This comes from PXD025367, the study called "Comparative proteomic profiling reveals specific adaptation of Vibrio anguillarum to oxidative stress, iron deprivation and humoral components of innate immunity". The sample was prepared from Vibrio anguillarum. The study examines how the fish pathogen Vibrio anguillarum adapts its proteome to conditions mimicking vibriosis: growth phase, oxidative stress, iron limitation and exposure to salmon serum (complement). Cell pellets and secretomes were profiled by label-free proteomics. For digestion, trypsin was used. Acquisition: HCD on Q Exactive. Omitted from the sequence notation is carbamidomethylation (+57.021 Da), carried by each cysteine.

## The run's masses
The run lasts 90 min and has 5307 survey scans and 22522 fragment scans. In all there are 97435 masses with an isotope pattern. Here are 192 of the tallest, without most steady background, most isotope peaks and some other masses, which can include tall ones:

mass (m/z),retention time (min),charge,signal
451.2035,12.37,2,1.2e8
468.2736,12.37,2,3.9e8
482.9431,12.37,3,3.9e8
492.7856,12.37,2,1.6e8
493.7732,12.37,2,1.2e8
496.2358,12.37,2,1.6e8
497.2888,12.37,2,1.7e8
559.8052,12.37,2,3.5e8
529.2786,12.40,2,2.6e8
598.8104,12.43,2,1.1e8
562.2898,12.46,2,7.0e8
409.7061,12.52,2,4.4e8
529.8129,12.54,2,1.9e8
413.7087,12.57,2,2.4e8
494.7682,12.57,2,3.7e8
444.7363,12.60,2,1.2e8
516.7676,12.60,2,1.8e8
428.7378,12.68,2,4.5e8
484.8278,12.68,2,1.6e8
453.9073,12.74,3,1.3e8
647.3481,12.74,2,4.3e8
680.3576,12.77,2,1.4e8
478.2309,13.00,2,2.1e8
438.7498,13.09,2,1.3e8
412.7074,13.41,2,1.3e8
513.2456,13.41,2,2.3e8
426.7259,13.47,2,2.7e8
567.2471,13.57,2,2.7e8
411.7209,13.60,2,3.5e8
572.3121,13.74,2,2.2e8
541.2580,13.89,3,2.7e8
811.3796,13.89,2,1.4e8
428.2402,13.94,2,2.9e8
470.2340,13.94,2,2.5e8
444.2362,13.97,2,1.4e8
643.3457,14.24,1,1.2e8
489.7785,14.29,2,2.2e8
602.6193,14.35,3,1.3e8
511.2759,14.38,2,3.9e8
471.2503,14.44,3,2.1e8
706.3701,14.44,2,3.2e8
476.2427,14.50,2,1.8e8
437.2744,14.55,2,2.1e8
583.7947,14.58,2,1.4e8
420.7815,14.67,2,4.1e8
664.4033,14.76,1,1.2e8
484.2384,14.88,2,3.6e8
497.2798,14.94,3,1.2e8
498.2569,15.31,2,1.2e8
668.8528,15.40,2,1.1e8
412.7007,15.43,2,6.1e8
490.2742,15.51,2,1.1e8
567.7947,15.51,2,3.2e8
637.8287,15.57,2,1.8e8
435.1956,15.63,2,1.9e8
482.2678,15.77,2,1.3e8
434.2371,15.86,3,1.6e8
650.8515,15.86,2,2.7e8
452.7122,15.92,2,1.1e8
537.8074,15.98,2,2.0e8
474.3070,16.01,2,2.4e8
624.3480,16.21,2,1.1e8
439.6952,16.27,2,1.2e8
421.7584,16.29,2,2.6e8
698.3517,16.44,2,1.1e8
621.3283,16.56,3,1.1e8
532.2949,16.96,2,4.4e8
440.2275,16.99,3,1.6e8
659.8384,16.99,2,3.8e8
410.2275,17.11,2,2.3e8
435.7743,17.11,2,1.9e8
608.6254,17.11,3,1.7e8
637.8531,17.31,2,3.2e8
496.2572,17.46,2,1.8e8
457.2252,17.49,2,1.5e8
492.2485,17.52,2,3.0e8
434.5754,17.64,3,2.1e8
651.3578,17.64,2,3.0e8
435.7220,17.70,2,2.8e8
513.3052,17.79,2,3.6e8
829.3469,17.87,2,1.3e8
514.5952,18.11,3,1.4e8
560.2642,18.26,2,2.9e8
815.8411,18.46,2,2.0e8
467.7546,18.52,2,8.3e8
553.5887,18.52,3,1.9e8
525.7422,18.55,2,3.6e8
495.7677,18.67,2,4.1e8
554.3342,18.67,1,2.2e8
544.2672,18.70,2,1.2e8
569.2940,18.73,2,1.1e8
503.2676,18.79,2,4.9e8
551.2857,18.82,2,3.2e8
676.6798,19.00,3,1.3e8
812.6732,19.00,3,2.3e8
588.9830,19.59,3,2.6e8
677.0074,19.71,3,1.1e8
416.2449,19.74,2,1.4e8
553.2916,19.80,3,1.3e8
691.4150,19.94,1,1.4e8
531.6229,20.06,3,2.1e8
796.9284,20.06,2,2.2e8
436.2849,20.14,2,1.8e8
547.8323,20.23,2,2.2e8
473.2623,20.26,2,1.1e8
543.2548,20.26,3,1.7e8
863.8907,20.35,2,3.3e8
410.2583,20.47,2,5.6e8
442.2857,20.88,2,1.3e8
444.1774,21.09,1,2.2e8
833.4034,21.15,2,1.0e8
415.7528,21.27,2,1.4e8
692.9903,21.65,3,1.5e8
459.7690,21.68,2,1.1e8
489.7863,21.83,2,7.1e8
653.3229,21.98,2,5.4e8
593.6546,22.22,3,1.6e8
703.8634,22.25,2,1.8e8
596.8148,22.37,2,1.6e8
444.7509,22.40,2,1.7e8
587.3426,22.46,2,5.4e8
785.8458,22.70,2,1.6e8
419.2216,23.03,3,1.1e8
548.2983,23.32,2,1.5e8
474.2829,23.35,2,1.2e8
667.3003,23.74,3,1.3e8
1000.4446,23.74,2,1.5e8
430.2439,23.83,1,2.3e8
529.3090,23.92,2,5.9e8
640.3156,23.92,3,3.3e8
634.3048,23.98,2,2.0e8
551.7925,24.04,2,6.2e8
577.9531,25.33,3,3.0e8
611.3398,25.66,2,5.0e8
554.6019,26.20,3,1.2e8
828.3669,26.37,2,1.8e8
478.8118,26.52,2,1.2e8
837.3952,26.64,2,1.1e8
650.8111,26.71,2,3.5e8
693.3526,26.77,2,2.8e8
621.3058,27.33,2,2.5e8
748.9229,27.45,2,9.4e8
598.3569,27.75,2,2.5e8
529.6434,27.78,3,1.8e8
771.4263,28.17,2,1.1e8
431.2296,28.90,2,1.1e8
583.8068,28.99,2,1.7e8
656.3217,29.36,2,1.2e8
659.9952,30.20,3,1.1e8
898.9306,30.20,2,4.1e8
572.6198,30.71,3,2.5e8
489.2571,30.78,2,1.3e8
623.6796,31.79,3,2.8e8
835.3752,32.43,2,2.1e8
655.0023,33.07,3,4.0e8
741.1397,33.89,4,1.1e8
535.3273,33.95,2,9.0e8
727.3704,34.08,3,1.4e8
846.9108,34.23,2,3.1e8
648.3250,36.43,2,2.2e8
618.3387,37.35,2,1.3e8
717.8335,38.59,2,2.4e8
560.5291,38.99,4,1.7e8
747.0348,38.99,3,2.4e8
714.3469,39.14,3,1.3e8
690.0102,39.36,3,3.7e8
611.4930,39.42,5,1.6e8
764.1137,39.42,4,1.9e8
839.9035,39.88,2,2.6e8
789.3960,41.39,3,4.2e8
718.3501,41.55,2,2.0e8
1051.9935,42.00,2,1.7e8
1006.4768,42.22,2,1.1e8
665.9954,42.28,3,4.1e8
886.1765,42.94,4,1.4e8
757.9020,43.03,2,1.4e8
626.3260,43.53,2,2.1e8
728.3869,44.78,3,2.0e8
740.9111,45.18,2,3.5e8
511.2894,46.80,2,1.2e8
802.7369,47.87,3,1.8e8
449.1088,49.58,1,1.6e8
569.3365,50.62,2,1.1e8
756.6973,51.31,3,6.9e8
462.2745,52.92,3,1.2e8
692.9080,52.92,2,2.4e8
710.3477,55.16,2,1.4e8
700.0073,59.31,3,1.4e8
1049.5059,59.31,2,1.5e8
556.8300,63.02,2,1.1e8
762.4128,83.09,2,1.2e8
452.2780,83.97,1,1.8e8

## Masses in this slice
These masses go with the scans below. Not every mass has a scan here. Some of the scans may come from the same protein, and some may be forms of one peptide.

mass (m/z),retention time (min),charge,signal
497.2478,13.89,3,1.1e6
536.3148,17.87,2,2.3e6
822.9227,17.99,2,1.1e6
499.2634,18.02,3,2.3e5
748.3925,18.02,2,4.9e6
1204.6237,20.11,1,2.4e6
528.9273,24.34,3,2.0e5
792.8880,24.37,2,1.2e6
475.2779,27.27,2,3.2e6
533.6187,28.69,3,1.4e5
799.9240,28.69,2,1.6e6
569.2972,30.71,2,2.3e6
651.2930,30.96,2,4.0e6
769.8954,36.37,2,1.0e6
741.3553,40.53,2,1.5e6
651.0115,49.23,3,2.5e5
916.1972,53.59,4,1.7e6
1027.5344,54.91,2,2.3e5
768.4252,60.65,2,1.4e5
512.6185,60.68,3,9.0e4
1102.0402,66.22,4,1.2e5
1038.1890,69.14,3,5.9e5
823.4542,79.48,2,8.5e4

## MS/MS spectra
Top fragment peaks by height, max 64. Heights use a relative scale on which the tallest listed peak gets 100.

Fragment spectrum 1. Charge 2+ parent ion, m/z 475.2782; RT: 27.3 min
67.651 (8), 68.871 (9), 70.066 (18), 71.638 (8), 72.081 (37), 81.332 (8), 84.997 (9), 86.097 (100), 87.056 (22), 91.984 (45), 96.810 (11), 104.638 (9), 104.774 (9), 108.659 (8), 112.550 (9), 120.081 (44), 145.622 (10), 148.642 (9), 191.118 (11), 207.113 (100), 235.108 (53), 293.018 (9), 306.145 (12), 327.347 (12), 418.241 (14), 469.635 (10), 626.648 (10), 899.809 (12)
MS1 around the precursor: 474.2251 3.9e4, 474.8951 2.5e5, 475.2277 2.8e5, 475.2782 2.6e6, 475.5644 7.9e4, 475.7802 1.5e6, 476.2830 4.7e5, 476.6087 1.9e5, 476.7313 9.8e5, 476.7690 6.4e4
Peak assignments:
mz,ion
72.081,immonium V
86.097,immonium L/I
120.081,immonium F
207.113,a2
235.108,b2
306.145,b3
418.241,y4
Best candidate: SFAILGVSR
Posterior probability: 90%

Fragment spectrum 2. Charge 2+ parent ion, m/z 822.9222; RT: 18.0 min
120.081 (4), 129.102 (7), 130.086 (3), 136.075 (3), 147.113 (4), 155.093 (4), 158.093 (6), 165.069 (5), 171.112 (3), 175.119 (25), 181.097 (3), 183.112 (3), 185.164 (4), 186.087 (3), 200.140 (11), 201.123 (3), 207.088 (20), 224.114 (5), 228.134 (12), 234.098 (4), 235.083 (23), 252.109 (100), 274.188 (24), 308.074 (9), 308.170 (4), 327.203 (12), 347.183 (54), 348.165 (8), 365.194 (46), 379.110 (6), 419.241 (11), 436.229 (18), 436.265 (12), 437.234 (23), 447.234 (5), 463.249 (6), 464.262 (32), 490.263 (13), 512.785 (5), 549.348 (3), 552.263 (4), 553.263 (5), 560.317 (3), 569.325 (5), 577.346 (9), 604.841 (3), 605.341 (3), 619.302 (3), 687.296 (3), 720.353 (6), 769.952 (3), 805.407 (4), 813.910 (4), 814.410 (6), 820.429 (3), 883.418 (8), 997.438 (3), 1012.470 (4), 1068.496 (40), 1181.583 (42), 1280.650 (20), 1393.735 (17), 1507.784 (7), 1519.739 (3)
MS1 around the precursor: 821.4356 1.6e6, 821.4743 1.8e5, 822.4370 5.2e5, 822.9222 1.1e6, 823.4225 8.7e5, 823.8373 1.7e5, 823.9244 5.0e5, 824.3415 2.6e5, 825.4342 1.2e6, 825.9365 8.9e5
Peak assignments:
mz,ion
136.075,immonium Y
158.093,y1-17
171.112,internal LG
175.119,y1
186.087,internal GQ
200.140,internal NL-28
224.114,a2
228.134,internal NL
234.098,b2-18
235.083,b2-17
252.109,b2
274.188,y2
327.203,internal NLV
347.183,b3-18
348.165,b3-17
365.194,b3
436.265,a4
447.234,b4-17
463.249,b8^2
464.262,b4
490.263,y4
549.348,a5
560.317,b5-17
577.346,b5
619.302,y5
720.353,y6
813.910,precursor-18^2
814.410,precursor-17^2
883.418,y7
1068.496,y9
1181.583,y10
1280.650,y11
1393.735,y12
1507.784,y13
Best candidate: HNLVLGQYTESEVR
Posterior probability: 99%

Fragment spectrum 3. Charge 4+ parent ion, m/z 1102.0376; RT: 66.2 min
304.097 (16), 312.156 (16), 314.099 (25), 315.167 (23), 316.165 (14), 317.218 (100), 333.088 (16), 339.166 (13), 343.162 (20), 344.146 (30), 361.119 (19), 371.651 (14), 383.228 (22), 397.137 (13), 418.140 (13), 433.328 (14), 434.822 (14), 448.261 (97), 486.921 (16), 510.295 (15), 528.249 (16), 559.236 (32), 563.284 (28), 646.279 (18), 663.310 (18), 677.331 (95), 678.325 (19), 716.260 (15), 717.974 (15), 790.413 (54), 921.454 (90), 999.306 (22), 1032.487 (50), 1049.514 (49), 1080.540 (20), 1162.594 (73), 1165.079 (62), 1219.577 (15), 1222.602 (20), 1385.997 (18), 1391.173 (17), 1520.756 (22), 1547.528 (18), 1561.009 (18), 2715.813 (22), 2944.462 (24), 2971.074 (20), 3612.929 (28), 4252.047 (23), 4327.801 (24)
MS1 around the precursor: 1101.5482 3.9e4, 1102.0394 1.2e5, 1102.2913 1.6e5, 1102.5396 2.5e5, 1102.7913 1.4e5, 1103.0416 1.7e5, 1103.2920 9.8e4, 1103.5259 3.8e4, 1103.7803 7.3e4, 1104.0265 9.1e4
Peak assignments:
mz,ion
304.097,internal DMG
315.167,b3
317.218,y3
339.166,y6^2
343.162,internal EVN
344.146,internal VED
361.119,internal NDM
418.140,internal NDMG
448.261,y4
510.295,internal PAEIV
563.284,y5
646.279,b6-17
663.310,b6
677.331,y6
790.413,y7
921.454,y8
1032.487,y9-17
1049.514,y9
1162.594,y10
Best candidate: GKEQGYLTYAEVNDHLPAEIVDSEQVEDIIQMINDMGIK
Posterior probability: 90%

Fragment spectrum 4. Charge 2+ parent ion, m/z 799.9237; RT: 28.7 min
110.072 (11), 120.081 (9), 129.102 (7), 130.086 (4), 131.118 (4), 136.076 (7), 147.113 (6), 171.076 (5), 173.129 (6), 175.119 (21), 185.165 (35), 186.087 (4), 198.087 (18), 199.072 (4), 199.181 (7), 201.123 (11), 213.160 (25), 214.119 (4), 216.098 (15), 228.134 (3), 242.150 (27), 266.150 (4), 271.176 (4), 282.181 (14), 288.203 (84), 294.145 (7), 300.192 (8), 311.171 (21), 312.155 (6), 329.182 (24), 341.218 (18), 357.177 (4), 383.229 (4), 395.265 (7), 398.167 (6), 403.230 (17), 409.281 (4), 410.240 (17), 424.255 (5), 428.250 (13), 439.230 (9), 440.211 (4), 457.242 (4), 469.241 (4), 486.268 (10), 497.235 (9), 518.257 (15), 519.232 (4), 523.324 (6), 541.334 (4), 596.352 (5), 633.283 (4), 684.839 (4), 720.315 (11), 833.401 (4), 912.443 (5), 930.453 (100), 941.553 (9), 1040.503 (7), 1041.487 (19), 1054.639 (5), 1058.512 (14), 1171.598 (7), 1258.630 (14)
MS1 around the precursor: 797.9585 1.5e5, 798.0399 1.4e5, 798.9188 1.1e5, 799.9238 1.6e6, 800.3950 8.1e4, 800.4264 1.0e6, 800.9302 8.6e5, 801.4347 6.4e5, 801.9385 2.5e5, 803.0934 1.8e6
Peak assignments:
mz,ion
173.129,internal SL-28
175.119,y1
185.165,a2
198.087,internal QS-18
201.123,internal SL
213.160,b2
216.098,internal QS
242.150,internal LQ
271.176,y2-17
288.203,y2
311.171,internal LQS-18
329.182,internal LQS
341.218,b3
403.230,y3
410.240,b4-18
428.250,b4
457.242,internal QSLQ
518.257,y4
523.324,b5-18
541.334,b5
633.283,y5
684.839,y12-18^2
720.315,y6
833.401,y7
912.443,y8-18
930.453,y8
1040.503,y9-18
1041.487,y9-17
1058.512,y9
1171.598,y10
1258.630,y11
Best candidate: VLQSLQPLSDDDLR
Posterior probability: 99%

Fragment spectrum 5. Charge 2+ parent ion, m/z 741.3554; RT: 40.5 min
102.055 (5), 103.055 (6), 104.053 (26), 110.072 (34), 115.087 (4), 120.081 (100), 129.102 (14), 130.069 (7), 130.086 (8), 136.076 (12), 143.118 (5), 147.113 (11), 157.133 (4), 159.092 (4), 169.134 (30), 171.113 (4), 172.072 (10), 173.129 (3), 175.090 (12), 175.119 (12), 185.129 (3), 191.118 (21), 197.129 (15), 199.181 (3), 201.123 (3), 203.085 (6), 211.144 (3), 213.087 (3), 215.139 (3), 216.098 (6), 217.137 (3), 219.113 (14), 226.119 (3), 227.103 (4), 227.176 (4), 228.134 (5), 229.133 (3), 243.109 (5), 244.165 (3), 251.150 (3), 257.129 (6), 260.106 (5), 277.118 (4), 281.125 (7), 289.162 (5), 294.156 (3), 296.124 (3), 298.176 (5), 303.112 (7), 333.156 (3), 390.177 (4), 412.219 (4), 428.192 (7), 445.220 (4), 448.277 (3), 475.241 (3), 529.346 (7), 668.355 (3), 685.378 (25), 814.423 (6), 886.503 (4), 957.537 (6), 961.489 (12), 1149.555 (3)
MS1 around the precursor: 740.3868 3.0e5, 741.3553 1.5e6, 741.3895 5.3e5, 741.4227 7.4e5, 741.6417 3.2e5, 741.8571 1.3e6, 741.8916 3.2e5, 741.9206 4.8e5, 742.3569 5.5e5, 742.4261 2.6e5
Peak assignments:
mz,ion
102.055,immonium E
104.053,immonium M
120.081,immonium F
159.092,immonium W
172.072,internal NG
175.119,y1
191.118,a2
211.144,internal PL
219.113,b2
227.103,internal EP
243.109,internal ANG
277.118,internal FE
289.162,y2
303.112,internal NGM
333.156,b3
390.177,b4
475.241,y3
668.355,y5-17
685.378,y5
814.423,y6
961.489,y7
1149.555,y9
Best candidate: FANGMFEPLWNR
Posterior probability: 99%

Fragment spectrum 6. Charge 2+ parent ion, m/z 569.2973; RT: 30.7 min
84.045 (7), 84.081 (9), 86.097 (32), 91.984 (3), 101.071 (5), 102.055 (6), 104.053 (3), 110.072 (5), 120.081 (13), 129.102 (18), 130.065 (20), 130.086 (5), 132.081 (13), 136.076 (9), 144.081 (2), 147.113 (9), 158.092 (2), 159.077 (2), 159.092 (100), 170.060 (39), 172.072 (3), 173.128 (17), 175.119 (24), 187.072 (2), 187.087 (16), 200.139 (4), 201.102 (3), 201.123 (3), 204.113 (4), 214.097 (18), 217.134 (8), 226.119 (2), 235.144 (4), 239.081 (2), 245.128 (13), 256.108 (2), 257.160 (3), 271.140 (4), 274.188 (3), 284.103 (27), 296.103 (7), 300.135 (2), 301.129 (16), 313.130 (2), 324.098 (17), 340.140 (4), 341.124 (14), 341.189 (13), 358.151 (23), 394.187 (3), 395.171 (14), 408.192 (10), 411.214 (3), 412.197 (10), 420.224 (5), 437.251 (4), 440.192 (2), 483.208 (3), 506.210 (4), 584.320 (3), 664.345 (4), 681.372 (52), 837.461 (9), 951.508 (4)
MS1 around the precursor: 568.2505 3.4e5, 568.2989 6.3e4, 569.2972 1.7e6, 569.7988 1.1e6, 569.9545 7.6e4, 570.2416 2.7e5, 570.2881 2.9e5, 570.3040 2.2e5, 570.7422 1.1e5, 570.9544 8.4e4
Peak assignments:
mz,ion
120.081,immonium F
136.076,immonium Y
158.092,y1-17
159.092,immonium W
172.072,internal NG
175.119,y1
217.134,internal PF-28
245.128,internal PF
257.160,y2-17
271.140,internal NGV
274.188,y2
284.103,b2-17
301.129,b2
340.140,b3-18
341.124,b3-17
341.189,y5^2
358.151,b3
408.192,internal PFY
420.224,y3-17
437.251,y3
440.192,b4-17
584.320,y4
664.345,y5-17
681.372,y5
837.461,y7
951.508,y8
Best candidate: WNGVPFYVR
Posterior probability: 99%

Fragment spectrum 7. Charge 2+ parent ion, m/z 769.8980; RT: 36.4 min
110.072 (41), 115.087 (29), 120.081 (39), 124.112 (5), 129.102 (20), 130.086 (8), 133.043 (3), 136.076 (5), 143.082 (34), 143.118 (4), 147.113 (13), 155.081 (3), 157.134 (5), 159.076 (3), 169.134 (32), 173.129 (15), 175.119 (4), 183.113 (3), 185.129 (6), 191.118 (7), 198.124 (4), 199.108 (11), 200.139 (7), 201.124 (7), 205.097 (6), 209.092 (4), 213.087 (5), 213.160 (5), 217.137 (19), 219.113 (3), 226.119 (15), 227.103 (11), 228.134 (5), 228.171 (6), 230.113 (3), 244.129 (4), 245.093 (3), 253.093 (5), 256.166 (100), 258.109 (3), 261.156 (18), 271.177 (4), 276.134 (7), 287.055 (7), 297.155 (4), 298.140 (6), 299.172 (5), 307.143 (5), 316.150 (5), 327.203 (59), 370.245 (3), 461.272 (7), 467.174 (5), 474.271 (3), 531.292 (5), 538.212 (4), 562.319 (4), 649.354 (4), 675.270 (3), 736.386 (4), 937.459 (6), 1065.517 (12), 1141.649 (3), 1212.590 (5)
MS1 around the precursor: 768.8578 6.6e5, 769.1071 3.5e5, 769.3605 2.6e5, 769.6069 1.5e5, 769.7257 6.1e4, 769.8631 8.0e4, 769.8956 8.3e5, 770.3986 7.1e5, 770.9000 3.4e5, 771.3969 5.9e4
Peak assignments:
mz,ion
115.087,a1
120.081,immonium F
129.102,y1-18
130.086,y1-17
143.082,b1
147.113,y1
157.134,internal IA-28
159.076,internal AS
173.129,internal SI-28
183.113,internal SI-18
185.129,internal IA
191.118,internal AF-28
200.139,internal IN-28
201.124,internal SI
205.097,internal FG
219.113,internal AF
228.134,internal IN
228.171,a2
244.129,y2-17
256.166,b2
261.156,y2
276.134,internal AFG
327.203,b3
461.272,y4
474.271,b4
531.292,b5
562.319,y5
649.354,y6
736.386,y7
937.459,y9
1065.517,y11
1212.590,y12
Best candidate: (+43.01)-VIAFGASNSSTSINK
Posterior probability: 90%

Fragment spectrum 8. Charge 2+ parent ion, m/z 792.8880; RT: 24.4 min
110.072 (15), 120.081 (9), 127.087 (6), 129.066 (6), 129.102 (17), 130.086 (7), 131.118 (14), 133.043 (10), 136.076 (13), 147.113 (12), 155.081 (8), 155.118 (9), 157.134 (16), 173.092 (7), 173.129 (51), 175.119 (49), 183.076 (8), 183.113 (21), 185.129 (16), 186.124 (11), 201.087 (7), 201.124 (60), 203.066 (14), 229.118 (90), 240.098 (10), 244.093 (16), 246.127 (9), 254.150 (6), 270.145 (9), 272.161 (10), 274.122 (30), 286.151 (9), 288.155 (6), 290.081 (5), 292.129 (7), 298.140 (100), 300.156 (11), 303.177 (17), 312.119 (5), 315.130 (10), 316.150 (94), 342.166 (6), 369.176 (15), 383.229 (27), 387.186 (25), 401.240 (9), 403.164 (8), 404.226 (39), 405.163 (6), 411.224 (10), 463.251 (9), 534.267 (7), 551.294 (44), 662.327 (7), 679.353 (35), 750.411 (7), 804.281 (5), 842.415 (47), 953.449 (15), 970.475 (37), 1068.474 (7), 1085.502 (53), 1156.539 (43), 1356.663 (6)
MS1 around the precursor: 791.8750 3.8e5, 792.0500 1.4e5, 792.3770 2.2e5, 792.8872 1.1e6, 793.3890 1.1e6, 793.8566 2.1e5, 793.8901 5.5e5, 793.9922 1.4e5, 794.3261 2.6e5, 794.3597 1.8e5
Peak assignments:
mz,ion
120.081,immonium F
136.076,immonium Y
157.134,internal LA-28
175.119,y1
185.129,internal LA
201.124,a2
203.066,internal DS
229.118,b2
244.093,internal DQ
254.150,internal SLA-18
272.161,internal SLA
286.151,y2-17
288.155,a3
292.129,internal QY
298.140,b3-18
300.156,internal LAD
303.177,y2
315.130,internal ADQ
316.150,b3
387.186,internal DSLA
404.226,y3
411.224,b4-18
534.267,y4-17
551.294,y4
662.327,y5-17
679.353,y5
842.415,y6
953.449,y7-17
970.475,y7
1068.474,y8-17
1085.502,y8
1156.539,y9
1356.663,y11
Best candidate: LDSLADQYQFTQR
Posterior probability: 99%

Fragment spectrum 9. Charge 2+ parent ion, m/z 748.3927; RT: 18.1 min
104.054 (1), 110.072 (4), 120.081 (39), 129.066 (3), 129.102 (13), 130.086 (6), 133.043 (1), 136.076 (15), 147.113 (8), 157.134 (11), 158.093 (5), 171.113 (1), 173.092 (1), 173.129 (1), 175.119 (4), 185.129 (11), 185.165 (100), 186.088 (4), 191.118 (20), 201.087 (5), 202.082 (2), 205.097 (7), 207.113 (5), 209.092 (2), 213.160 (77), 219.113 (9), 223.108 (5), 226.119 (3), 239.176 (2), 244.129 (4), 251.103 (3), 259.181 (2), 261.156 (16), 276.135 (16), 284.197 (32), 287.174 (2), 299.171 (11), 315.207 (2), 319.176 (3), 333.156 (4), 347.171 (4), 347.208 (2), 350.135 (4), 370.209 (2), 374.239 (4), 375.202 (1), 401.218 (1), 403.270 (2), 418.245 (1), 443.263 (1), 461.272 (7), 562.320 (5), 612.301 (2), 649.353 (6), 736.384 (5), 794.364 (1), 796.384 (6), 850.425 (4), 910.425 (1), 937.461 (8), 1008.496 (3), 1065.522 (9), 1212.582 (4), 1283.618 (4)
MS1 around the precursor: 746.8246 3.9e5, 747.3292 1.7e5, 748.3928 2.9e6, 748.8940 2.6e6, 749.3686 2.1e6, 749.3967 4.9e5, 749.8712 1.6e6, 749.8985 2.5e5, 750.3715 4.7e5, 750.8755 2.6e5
Against scan 7, the neutral mass is about 43.01 Da lighter. Shared peaks include that scan's y2, y4, y5, y6, y7, y9, y11 and y12. Moved by the same mass: scan 7's b2 to 213.160, b3 to 284.197.
Peak assignments:
mz,ion
120.081,immonium F
129.066,internal GA
129.102,y1-18
130.086,y1-17
147.113,y1
185.165,a2
191.118,internal AF-28
202.082,internal SN
205.097,internal FG
213.160,b2
219.113,internal AF
244.129,y2-17
261.156,y2
276.135,internal AFG
284.197,b3
347.171,internal AFGA
374.239,y3
443.263,y4-18
461.272,y4
562.320,y5
649.353,y6
736.384,y7
850.425,y8
937.461,y9
1008.496,y10
1065.522,y11
1212.582,y12
1283.618,y13
Best candidate: VIAFGASNSSTSINK
Posterior probability: 99%
Probable second peptide in the scan: AINAFANPSTNSYK (2+, m/z 749.37): b2 185.129, b3 299.171, b4 370.209, y5 612.301, y7 796.384, y8 910.425

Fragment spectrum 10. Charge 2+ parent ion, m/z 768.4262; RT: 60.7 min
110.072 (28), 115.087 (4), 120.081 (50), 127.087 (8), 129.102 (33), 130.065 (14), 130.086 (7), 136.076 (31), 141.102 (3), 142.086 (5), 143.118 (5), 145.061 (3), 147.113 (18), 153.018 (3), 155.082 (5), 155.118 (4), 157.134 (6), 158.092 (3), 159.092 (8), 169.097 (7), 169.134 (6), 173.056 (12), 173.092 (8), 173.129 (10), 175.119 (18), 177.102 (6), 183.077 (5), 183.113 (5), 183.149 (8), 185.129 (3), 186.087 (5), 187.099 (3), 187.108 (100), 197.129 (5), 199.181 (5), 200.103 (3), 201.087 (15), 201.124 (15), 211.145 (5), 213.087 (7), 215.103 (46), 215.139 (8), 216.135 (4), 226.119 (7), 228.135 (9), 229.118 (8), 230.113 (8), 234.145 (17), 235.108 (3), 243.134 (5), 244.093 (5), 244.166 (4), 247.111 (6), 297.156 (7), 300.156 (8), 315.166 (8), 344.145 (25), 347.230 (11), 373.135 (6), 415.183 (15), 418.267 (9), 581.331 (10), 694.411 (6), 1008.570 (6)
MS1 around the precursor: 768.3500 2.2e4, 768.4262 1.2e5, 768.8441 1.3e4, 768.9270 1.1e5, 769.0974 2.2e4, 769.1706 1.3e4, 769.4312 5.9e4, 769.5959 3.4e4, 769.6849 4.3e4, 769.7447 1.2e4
Peak assignments:
mz,ion
129.102,y1-18
130.086,y1-17
136.076,immonium Y
147.113,y1
157.134,internal AL-28
173.092,internal EA-28
173.129,internal SI-28
183.077,internal EA-18
183.113,internal SI-18
185.129,internal AL
187.108,a2
201.087,internal EA
201.124,internal SI
215.103,b2
216.135,y2-18
228.135,internal LN
229.118,internal VE
234.145,y2
235.108,internal YA
297.156,internal LNS-18
300.156,internal VEA
315.166,internal LNS
344.145,b3
347.230,y3
415.183,b4
418.267,y4
581.331,y5
694.411,y6
1008.570,y9
Best candidate: DVEALNSILYALSK
Posterior probability: 90%

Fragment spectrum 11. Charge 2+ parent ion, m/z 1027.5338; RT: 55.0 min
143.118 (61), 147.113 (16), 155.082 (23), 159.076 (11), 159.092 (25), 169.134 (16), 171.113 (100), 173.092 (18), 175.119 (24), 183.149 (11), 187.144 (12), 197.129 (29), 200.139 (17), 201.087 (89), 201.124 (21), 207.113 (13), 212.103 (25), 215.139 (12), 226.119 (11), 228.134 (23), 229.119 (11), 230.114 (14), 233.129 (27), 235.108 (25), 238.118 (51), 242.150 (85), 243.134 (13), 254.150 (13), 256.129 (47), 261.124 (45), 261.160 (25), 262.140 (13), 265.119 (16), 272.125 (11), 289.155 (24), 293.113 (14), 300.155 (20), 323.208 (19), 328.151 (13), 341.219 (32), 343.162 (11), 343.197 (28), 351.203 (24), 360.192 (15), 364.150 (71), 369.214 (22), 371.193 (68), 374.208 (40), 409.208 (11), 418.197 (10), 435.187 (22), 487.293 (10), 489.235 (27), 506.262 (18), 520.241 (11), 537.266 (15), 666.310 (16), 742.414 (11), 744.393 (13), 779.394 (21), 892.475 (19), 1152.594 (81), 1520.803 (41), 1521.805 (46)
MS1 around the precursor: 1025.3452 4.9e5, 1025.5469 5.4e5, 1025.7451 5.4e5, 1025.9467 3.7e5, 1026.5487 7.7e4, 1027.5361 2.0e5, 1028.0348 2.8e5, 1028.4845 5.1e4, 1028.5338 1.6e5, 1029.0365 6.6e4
Peak assignments:
mz,ion
143.118,a2
147.113,y1
171.113,b2
238.118,internal PGT-18
242.150,b3
256.129,internal PGT
262.140,y2
300.155,internal VAE
343.197,a4
364.150,internal AEY
369.214,internal PGTI
371.193,b4
374.208,internal IPY
409.208,y3
487.293,internal IPYI
520.241,y4-17
537.266,y4
666.310,y5
744.393,internal PYILEQ
779.394,y6
892.475,y7
1152.594,y9
1520.803,y13
1521.805,y13 M+1
Best candidate: AVAEYPGTIPYILEQFDK
Posterior probability: 99%

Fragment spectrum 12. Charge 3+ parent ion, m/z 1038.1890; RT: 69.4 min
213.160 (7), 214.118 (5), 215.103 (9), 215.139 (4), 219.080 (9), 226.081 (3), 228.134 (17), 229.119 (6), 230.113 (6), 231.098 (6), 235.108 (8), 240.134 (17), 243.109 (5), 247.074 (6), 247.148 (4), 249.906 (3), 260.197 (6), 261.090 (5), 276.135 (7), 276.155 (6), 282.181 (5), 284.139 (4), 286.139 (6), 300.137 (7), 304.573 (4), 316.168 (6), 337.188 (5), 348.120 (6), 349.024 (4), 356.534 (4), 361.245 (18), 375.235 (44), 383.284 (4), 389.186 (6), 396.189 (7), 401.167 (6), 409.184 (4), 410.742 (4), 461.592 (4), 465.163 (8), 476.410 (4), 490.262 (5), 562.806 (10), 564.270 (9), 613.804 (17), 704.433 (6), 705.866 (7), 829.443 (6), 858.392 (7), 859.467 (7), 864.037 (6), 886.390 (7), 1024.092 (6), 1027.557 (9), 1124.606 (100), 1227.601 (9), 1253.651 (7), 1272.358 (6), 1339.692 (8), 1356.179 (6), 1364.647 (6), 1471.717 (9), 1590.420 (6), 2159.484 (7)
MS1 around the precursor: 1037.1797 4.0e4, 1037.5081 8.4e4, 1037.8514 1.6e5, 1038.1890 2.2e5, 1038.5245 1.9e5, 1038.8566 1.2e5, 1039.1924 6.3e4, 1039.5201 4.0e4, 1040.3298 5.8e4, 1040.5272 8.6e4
Peak assignments:
mz,ion
213.160,internal VL
219.080,a2
228.134,internal QV
240.134,internal PAA
243.109,internal QN
247.074,b2
261.090,internal ME
276.135,internal FQ
316.168,internal LAM
337.188,internal PPAA
348.120,internal SME
375.235,y3
389.186,internal AMVS
490.262,y4
562.806,y11^2
564.270,b9^2
613.804,b10^2
705.866,b12^2
858.392,a7
859.467,y8
886.390,b7
1027.557,y10
1124.606,y11
1253.651,y12
1339.692,b11
1471.717,y14
Best candidate: DMFQNHLLQVLAMVSMEPPAAINADSIR selected as M+1
Posterior probability: 90%

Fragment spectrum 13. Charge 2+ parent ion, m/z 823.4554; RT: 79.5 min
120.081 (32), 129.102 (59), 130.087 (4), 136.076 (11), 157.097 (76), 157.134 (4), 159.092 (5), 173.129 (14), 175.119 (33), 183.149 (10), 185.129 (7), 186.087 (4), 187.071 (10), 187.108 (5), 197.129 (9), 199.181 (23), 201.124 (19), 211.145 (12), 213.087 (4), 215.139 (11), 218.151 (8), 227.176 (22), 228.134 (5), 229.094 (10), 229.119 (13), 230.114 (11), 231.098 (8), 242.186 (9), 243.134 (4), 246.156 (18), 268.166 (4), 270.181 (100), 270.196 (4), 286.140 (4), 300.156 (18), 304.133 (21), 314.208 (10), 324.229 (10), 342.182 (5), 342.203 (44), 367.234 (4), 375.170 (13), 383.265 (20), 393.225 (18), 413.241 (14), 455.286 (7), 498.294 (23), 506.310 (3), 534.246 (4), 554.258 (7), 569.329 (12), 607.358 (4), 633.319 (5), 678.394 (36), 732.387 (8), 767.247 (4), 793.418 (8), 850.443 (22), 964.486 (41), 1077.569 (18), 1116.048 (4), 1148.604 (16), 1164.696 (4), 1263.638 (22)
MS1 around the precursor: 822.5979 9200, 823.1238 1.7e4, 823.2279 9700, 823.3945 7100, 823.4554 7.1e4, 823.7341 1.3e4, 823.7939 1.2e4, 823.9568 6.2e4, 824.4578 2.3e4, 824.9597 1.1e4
Peak assignments:
mz,ion
120.081,immonium F
129.102,a1
157.097,b1
157.134,internal AL-28
175.119,y1
185.129,internal AL
187.071,internal DA
197.129,internal TL-18
199.181,internal LL-28
201.124,internal LD-28
215.139,internal TL
227.176,internal LL
228.134,internal LN
229.119,internal LD
242.186,a2
246.156,y2
270.181,b2
300.156,internal LDA
342.203,internal LLD
383.265,b3
393.225,y3
413.241,internal LLDA
498.294,b4
506.310,y4
569.329,b5
607.358,y5
678.394,y6
793.418,y7
850.443,y8
964.486,y9
1077.569,y10
1148.604,y11
1263.638,y12
Best candidate: (+43.01)-LLLDALNGDATLFAR
Posterior probability: 90%

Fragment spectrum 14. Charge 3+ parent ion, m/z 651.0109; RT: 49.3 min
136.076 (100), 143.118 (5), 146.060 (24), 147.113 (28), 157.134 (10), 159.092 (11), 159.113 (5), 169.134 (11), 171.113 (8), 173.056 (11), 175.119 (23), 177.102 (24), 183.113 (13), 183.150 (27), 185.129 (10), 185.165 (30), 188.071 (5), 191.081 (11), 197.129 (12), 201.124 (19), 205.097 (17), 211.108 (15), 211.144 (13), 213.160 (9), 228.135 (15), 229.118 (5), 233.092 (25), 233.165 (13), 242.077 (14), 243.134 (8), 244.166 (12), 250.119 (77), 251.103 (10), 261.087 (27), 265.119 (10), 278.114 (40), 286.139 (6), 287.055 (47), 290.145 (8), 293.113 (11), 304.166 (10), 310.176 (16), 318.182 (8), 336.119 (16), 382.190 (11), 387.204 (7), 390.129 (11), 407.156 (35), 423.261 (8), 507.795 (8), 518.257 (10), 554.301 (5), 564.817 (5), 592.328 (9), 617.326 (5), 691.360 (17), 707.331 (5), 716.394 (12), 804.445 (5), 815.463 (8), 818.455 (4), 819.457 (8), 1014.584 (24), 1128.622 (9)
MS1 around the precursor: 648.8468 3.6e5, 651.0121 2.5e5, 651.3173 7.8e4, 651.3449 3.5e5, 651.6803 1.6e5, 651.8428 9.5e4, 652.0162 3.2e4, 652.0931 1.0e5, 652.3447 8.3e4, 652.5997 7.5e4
Peak assignments:
mz,ion
136.076,immonium Y
147.113,y1
177.102,internal GF-28
183.150,internal PL-28
201.124,internal EV-28
205.097,internal GF
211.108,internal EV-18
211.144,internal PL
228.135,internal IN
229.118,internal EV
250.119,a2
261.087,b2-17
265.119,internal YE-28
278.114,b2
286.139,internal EVG
293.113,internal YE
304.166,internal VGF
310.176,y2
318.182,internal GFI
382.190,internal LHM
390.129,b3-17
407.156,b3
423.261,y3
507.795,y8^2
554.301,y4
564.817,y9^2
592.328,internal PLLHM
691.360,y5
804.445,y6
1014.584,y8
1128.622,y9
Best candidate: NYEVGFINPLLHMIYK
Posterior probability: 99%

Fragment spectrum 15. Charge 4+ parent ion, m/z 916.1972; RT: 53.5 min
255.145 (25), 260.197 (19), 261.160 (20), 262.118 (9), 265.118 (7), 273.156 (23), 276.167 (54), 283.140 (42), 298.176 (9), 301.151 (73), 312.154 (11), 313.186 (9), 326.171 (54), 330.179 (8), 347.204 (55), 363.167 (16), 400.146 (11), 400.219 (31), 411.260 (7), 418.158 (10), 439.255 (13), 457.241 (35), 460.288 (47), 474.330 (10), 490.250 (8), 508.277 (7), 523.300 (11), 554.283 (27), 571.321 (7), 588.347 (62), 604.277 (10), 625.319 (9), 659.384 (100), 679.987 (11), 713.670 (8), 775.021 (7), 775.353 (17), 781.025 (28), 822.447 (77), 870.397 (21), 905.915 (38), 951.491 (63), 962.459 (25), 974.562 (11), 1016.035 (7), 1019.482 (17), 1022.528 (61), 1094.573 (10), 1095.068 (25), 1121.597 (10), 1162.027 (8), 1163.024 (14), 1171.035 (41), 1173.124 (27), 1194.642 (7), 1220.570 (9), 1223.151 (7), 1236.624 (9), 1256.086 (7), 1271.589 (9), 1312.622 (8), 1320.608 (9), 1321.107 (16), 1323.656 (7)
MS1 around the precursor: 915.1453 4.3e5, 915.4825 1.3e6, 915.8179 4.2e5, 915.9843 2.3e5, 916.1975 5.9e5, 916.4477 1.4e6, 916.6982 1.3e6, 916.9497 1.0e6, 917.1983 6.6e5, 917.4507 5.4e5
Peak assignments:
mz,ion
276.167,y2
298.176,b3
312.154,internal VPD
313.186,internal QAI
326.171,internal PDI
330.179,y3-17
347.204,y3
363.167,internal YQA
400.219,internal AINT
418.158,internal NTSD
439.255,internal PDIL
460.288,y4
508.277,b5-18
554.283,internal PDILD
571.321,y5-17
588.347,y5
625.319,internal PDILDA
659.384,y6
822.447,y7
951.491,y8
1022.528,y9
1121.597,y10
1236.624,y11
1323.656,y12
Best candidate: TVPDILDAFCEHLHYQAINTSDVAEYAQLATR
Posterior probability: 90%

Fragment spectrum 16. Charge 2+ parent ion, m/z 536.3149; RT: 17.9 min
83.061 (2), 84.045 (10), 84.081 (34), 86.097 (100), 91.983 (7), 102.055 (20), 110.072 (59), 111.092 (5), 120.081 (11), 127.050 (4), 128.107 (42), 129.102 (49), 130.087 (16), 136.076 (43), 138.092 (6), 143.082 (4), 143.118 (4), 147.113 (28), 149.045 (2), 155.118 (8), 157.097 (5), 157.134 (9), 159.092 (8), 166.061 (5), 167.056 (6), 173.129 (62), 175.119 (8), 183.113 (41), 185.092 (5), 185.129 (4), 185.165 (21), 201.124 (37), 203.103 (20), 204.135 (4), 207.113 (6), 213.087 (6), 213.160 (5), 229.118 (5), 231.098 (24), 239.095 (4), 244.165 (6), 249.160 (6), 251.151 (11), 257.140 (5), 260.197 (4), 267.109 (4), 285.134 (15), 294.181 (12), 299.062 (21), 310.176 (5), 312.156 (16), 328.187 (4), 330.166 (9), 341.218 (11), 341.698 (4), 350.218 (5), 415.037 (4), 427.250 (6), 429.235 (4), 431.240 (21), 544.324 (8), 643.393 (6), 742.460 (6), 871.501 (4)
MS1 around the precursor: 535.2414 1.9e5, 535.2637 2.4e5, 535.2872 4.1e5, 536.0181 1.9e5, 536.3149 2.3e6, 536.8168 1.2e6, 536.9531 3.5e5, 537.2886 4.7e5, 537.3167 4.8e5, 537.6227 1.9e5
Peak assignments:
mz,ion
84.045,immonium E-18
84.081,immonium K-17
86.097,immonium L/I
102.055,immonium E
110.072,immonium H
120.081,immonium F
129.102,y1-18
130.087,y1-17
147.113,y1
173.129,a2
183.113,b2-18
185.165,internal VI-28
201.124,b2
203.103,internal TE-28
213.087,internal TE-18
213.160,internal VI
229.118,internal EV
231.098,internal TE
251.151,internal IH
257.140,internal HF-28
285.134,internal HF
294.181,y2
310.176,internal EVV-18
312.156,b3-18
328.187,internal EVV
330.166,b3
350.218,internal VIH
427.250,y7-18^2
429.235,b4
431.240,y3
544.324,y4
643.393,y5
742.460,y6
871.501,y7
Best candidate: VTEVVIHFK
Posterior probability: 99%

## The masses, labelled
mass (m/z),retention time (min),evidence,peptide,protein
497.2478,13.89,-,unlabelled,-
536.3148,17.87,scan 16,VTEVVIHFK,zwf
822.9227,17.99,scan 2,HNLVLGQYTESEVR,zwf
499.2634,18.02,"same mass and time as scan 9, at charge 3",VIAFGASNSSTSINK,NAD(P)H-dependent oxidoreductase (A0ABD4QRJ6)
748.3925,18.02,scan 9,VIAFGASNSSTSINK,NAD(P)H-dependent oxidoreductase (A0ABD4QRJ6)
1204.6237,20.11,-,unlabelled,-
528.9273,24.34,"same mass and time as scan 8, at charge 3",LDSLADQYQFTQR,zwf
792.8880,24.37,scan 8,LDSLADQYQFTQR,zwf
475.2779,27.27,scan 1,SFAILGVSR,zwf
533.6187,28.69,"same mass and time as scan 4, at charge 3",VLQSLQPLSDDDLR,zwf
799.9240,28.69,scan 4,VLQSLQPLSDDDLR,zwf
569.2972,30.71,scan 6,WNGVPFYVR,zwf
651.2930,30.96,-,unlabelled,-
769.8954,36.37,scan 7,(+43.01)-VIAFGASNSSTSINK,NAD(P)H-dependent oxidoreductase (A0ABD4QRJ6)
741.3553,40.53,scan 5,FANGMFEPLWNR,zwf
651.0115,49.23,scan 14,NYEVGFINPLLHMIYK,Glycosyltransferase (A0AAW4AGK4)
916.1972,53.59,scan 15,TVPDILDAFCEHLHYQAINTSDVAEYAQLATR,zwf
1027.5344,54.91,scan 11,AVAEYPGTIPYILEQFDK,rpoD
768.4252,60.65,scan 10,DVEALNSILYALSK,Glycosyltransferase (A0AAW4AGK4)
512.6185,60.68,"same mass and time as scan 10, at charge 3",DVEALNSILYALSK,Glycosyltransferase (A0AAW4AGK4)
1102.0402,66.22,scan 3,GKEQGYLTYAEVNDHLPAEIVDSEQVEDIIQMINDMGIK,rpoD
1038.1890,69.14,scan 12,DMFQNHLLQVLAMVSMEPPAAINADSIR selected as M+1,zwf
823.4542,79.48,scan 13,(+43.01)-LLLDALNGDATLFAR,zwf

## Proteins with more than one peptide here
- Scans 1, 2, 4, 5, 6, 8, 12, 13, 15 and 16: 10 peptides of Glucose-6-phosphate 1-dehydrogenase (zwf, A0A241NN17). These scans cover residues 40-48, 70-114, 198-209, 240-267, 273-300, 334-342, 351-359 and 424-438 of its 501 residues.
- Scans 3 and 11: 2 peptides of RNA polymerase sigma factor RpoD (rpoD, A0A191W1E8). These scans cover residues 16-54 and 135-152 of its 618 residues.
- Scans 10 and 14: 2 peptides of Glycosyltransferase (EAY07_07115, A0AAW4AGK4). These scans cover residues 34-47 and 180-195 of its 291 residues.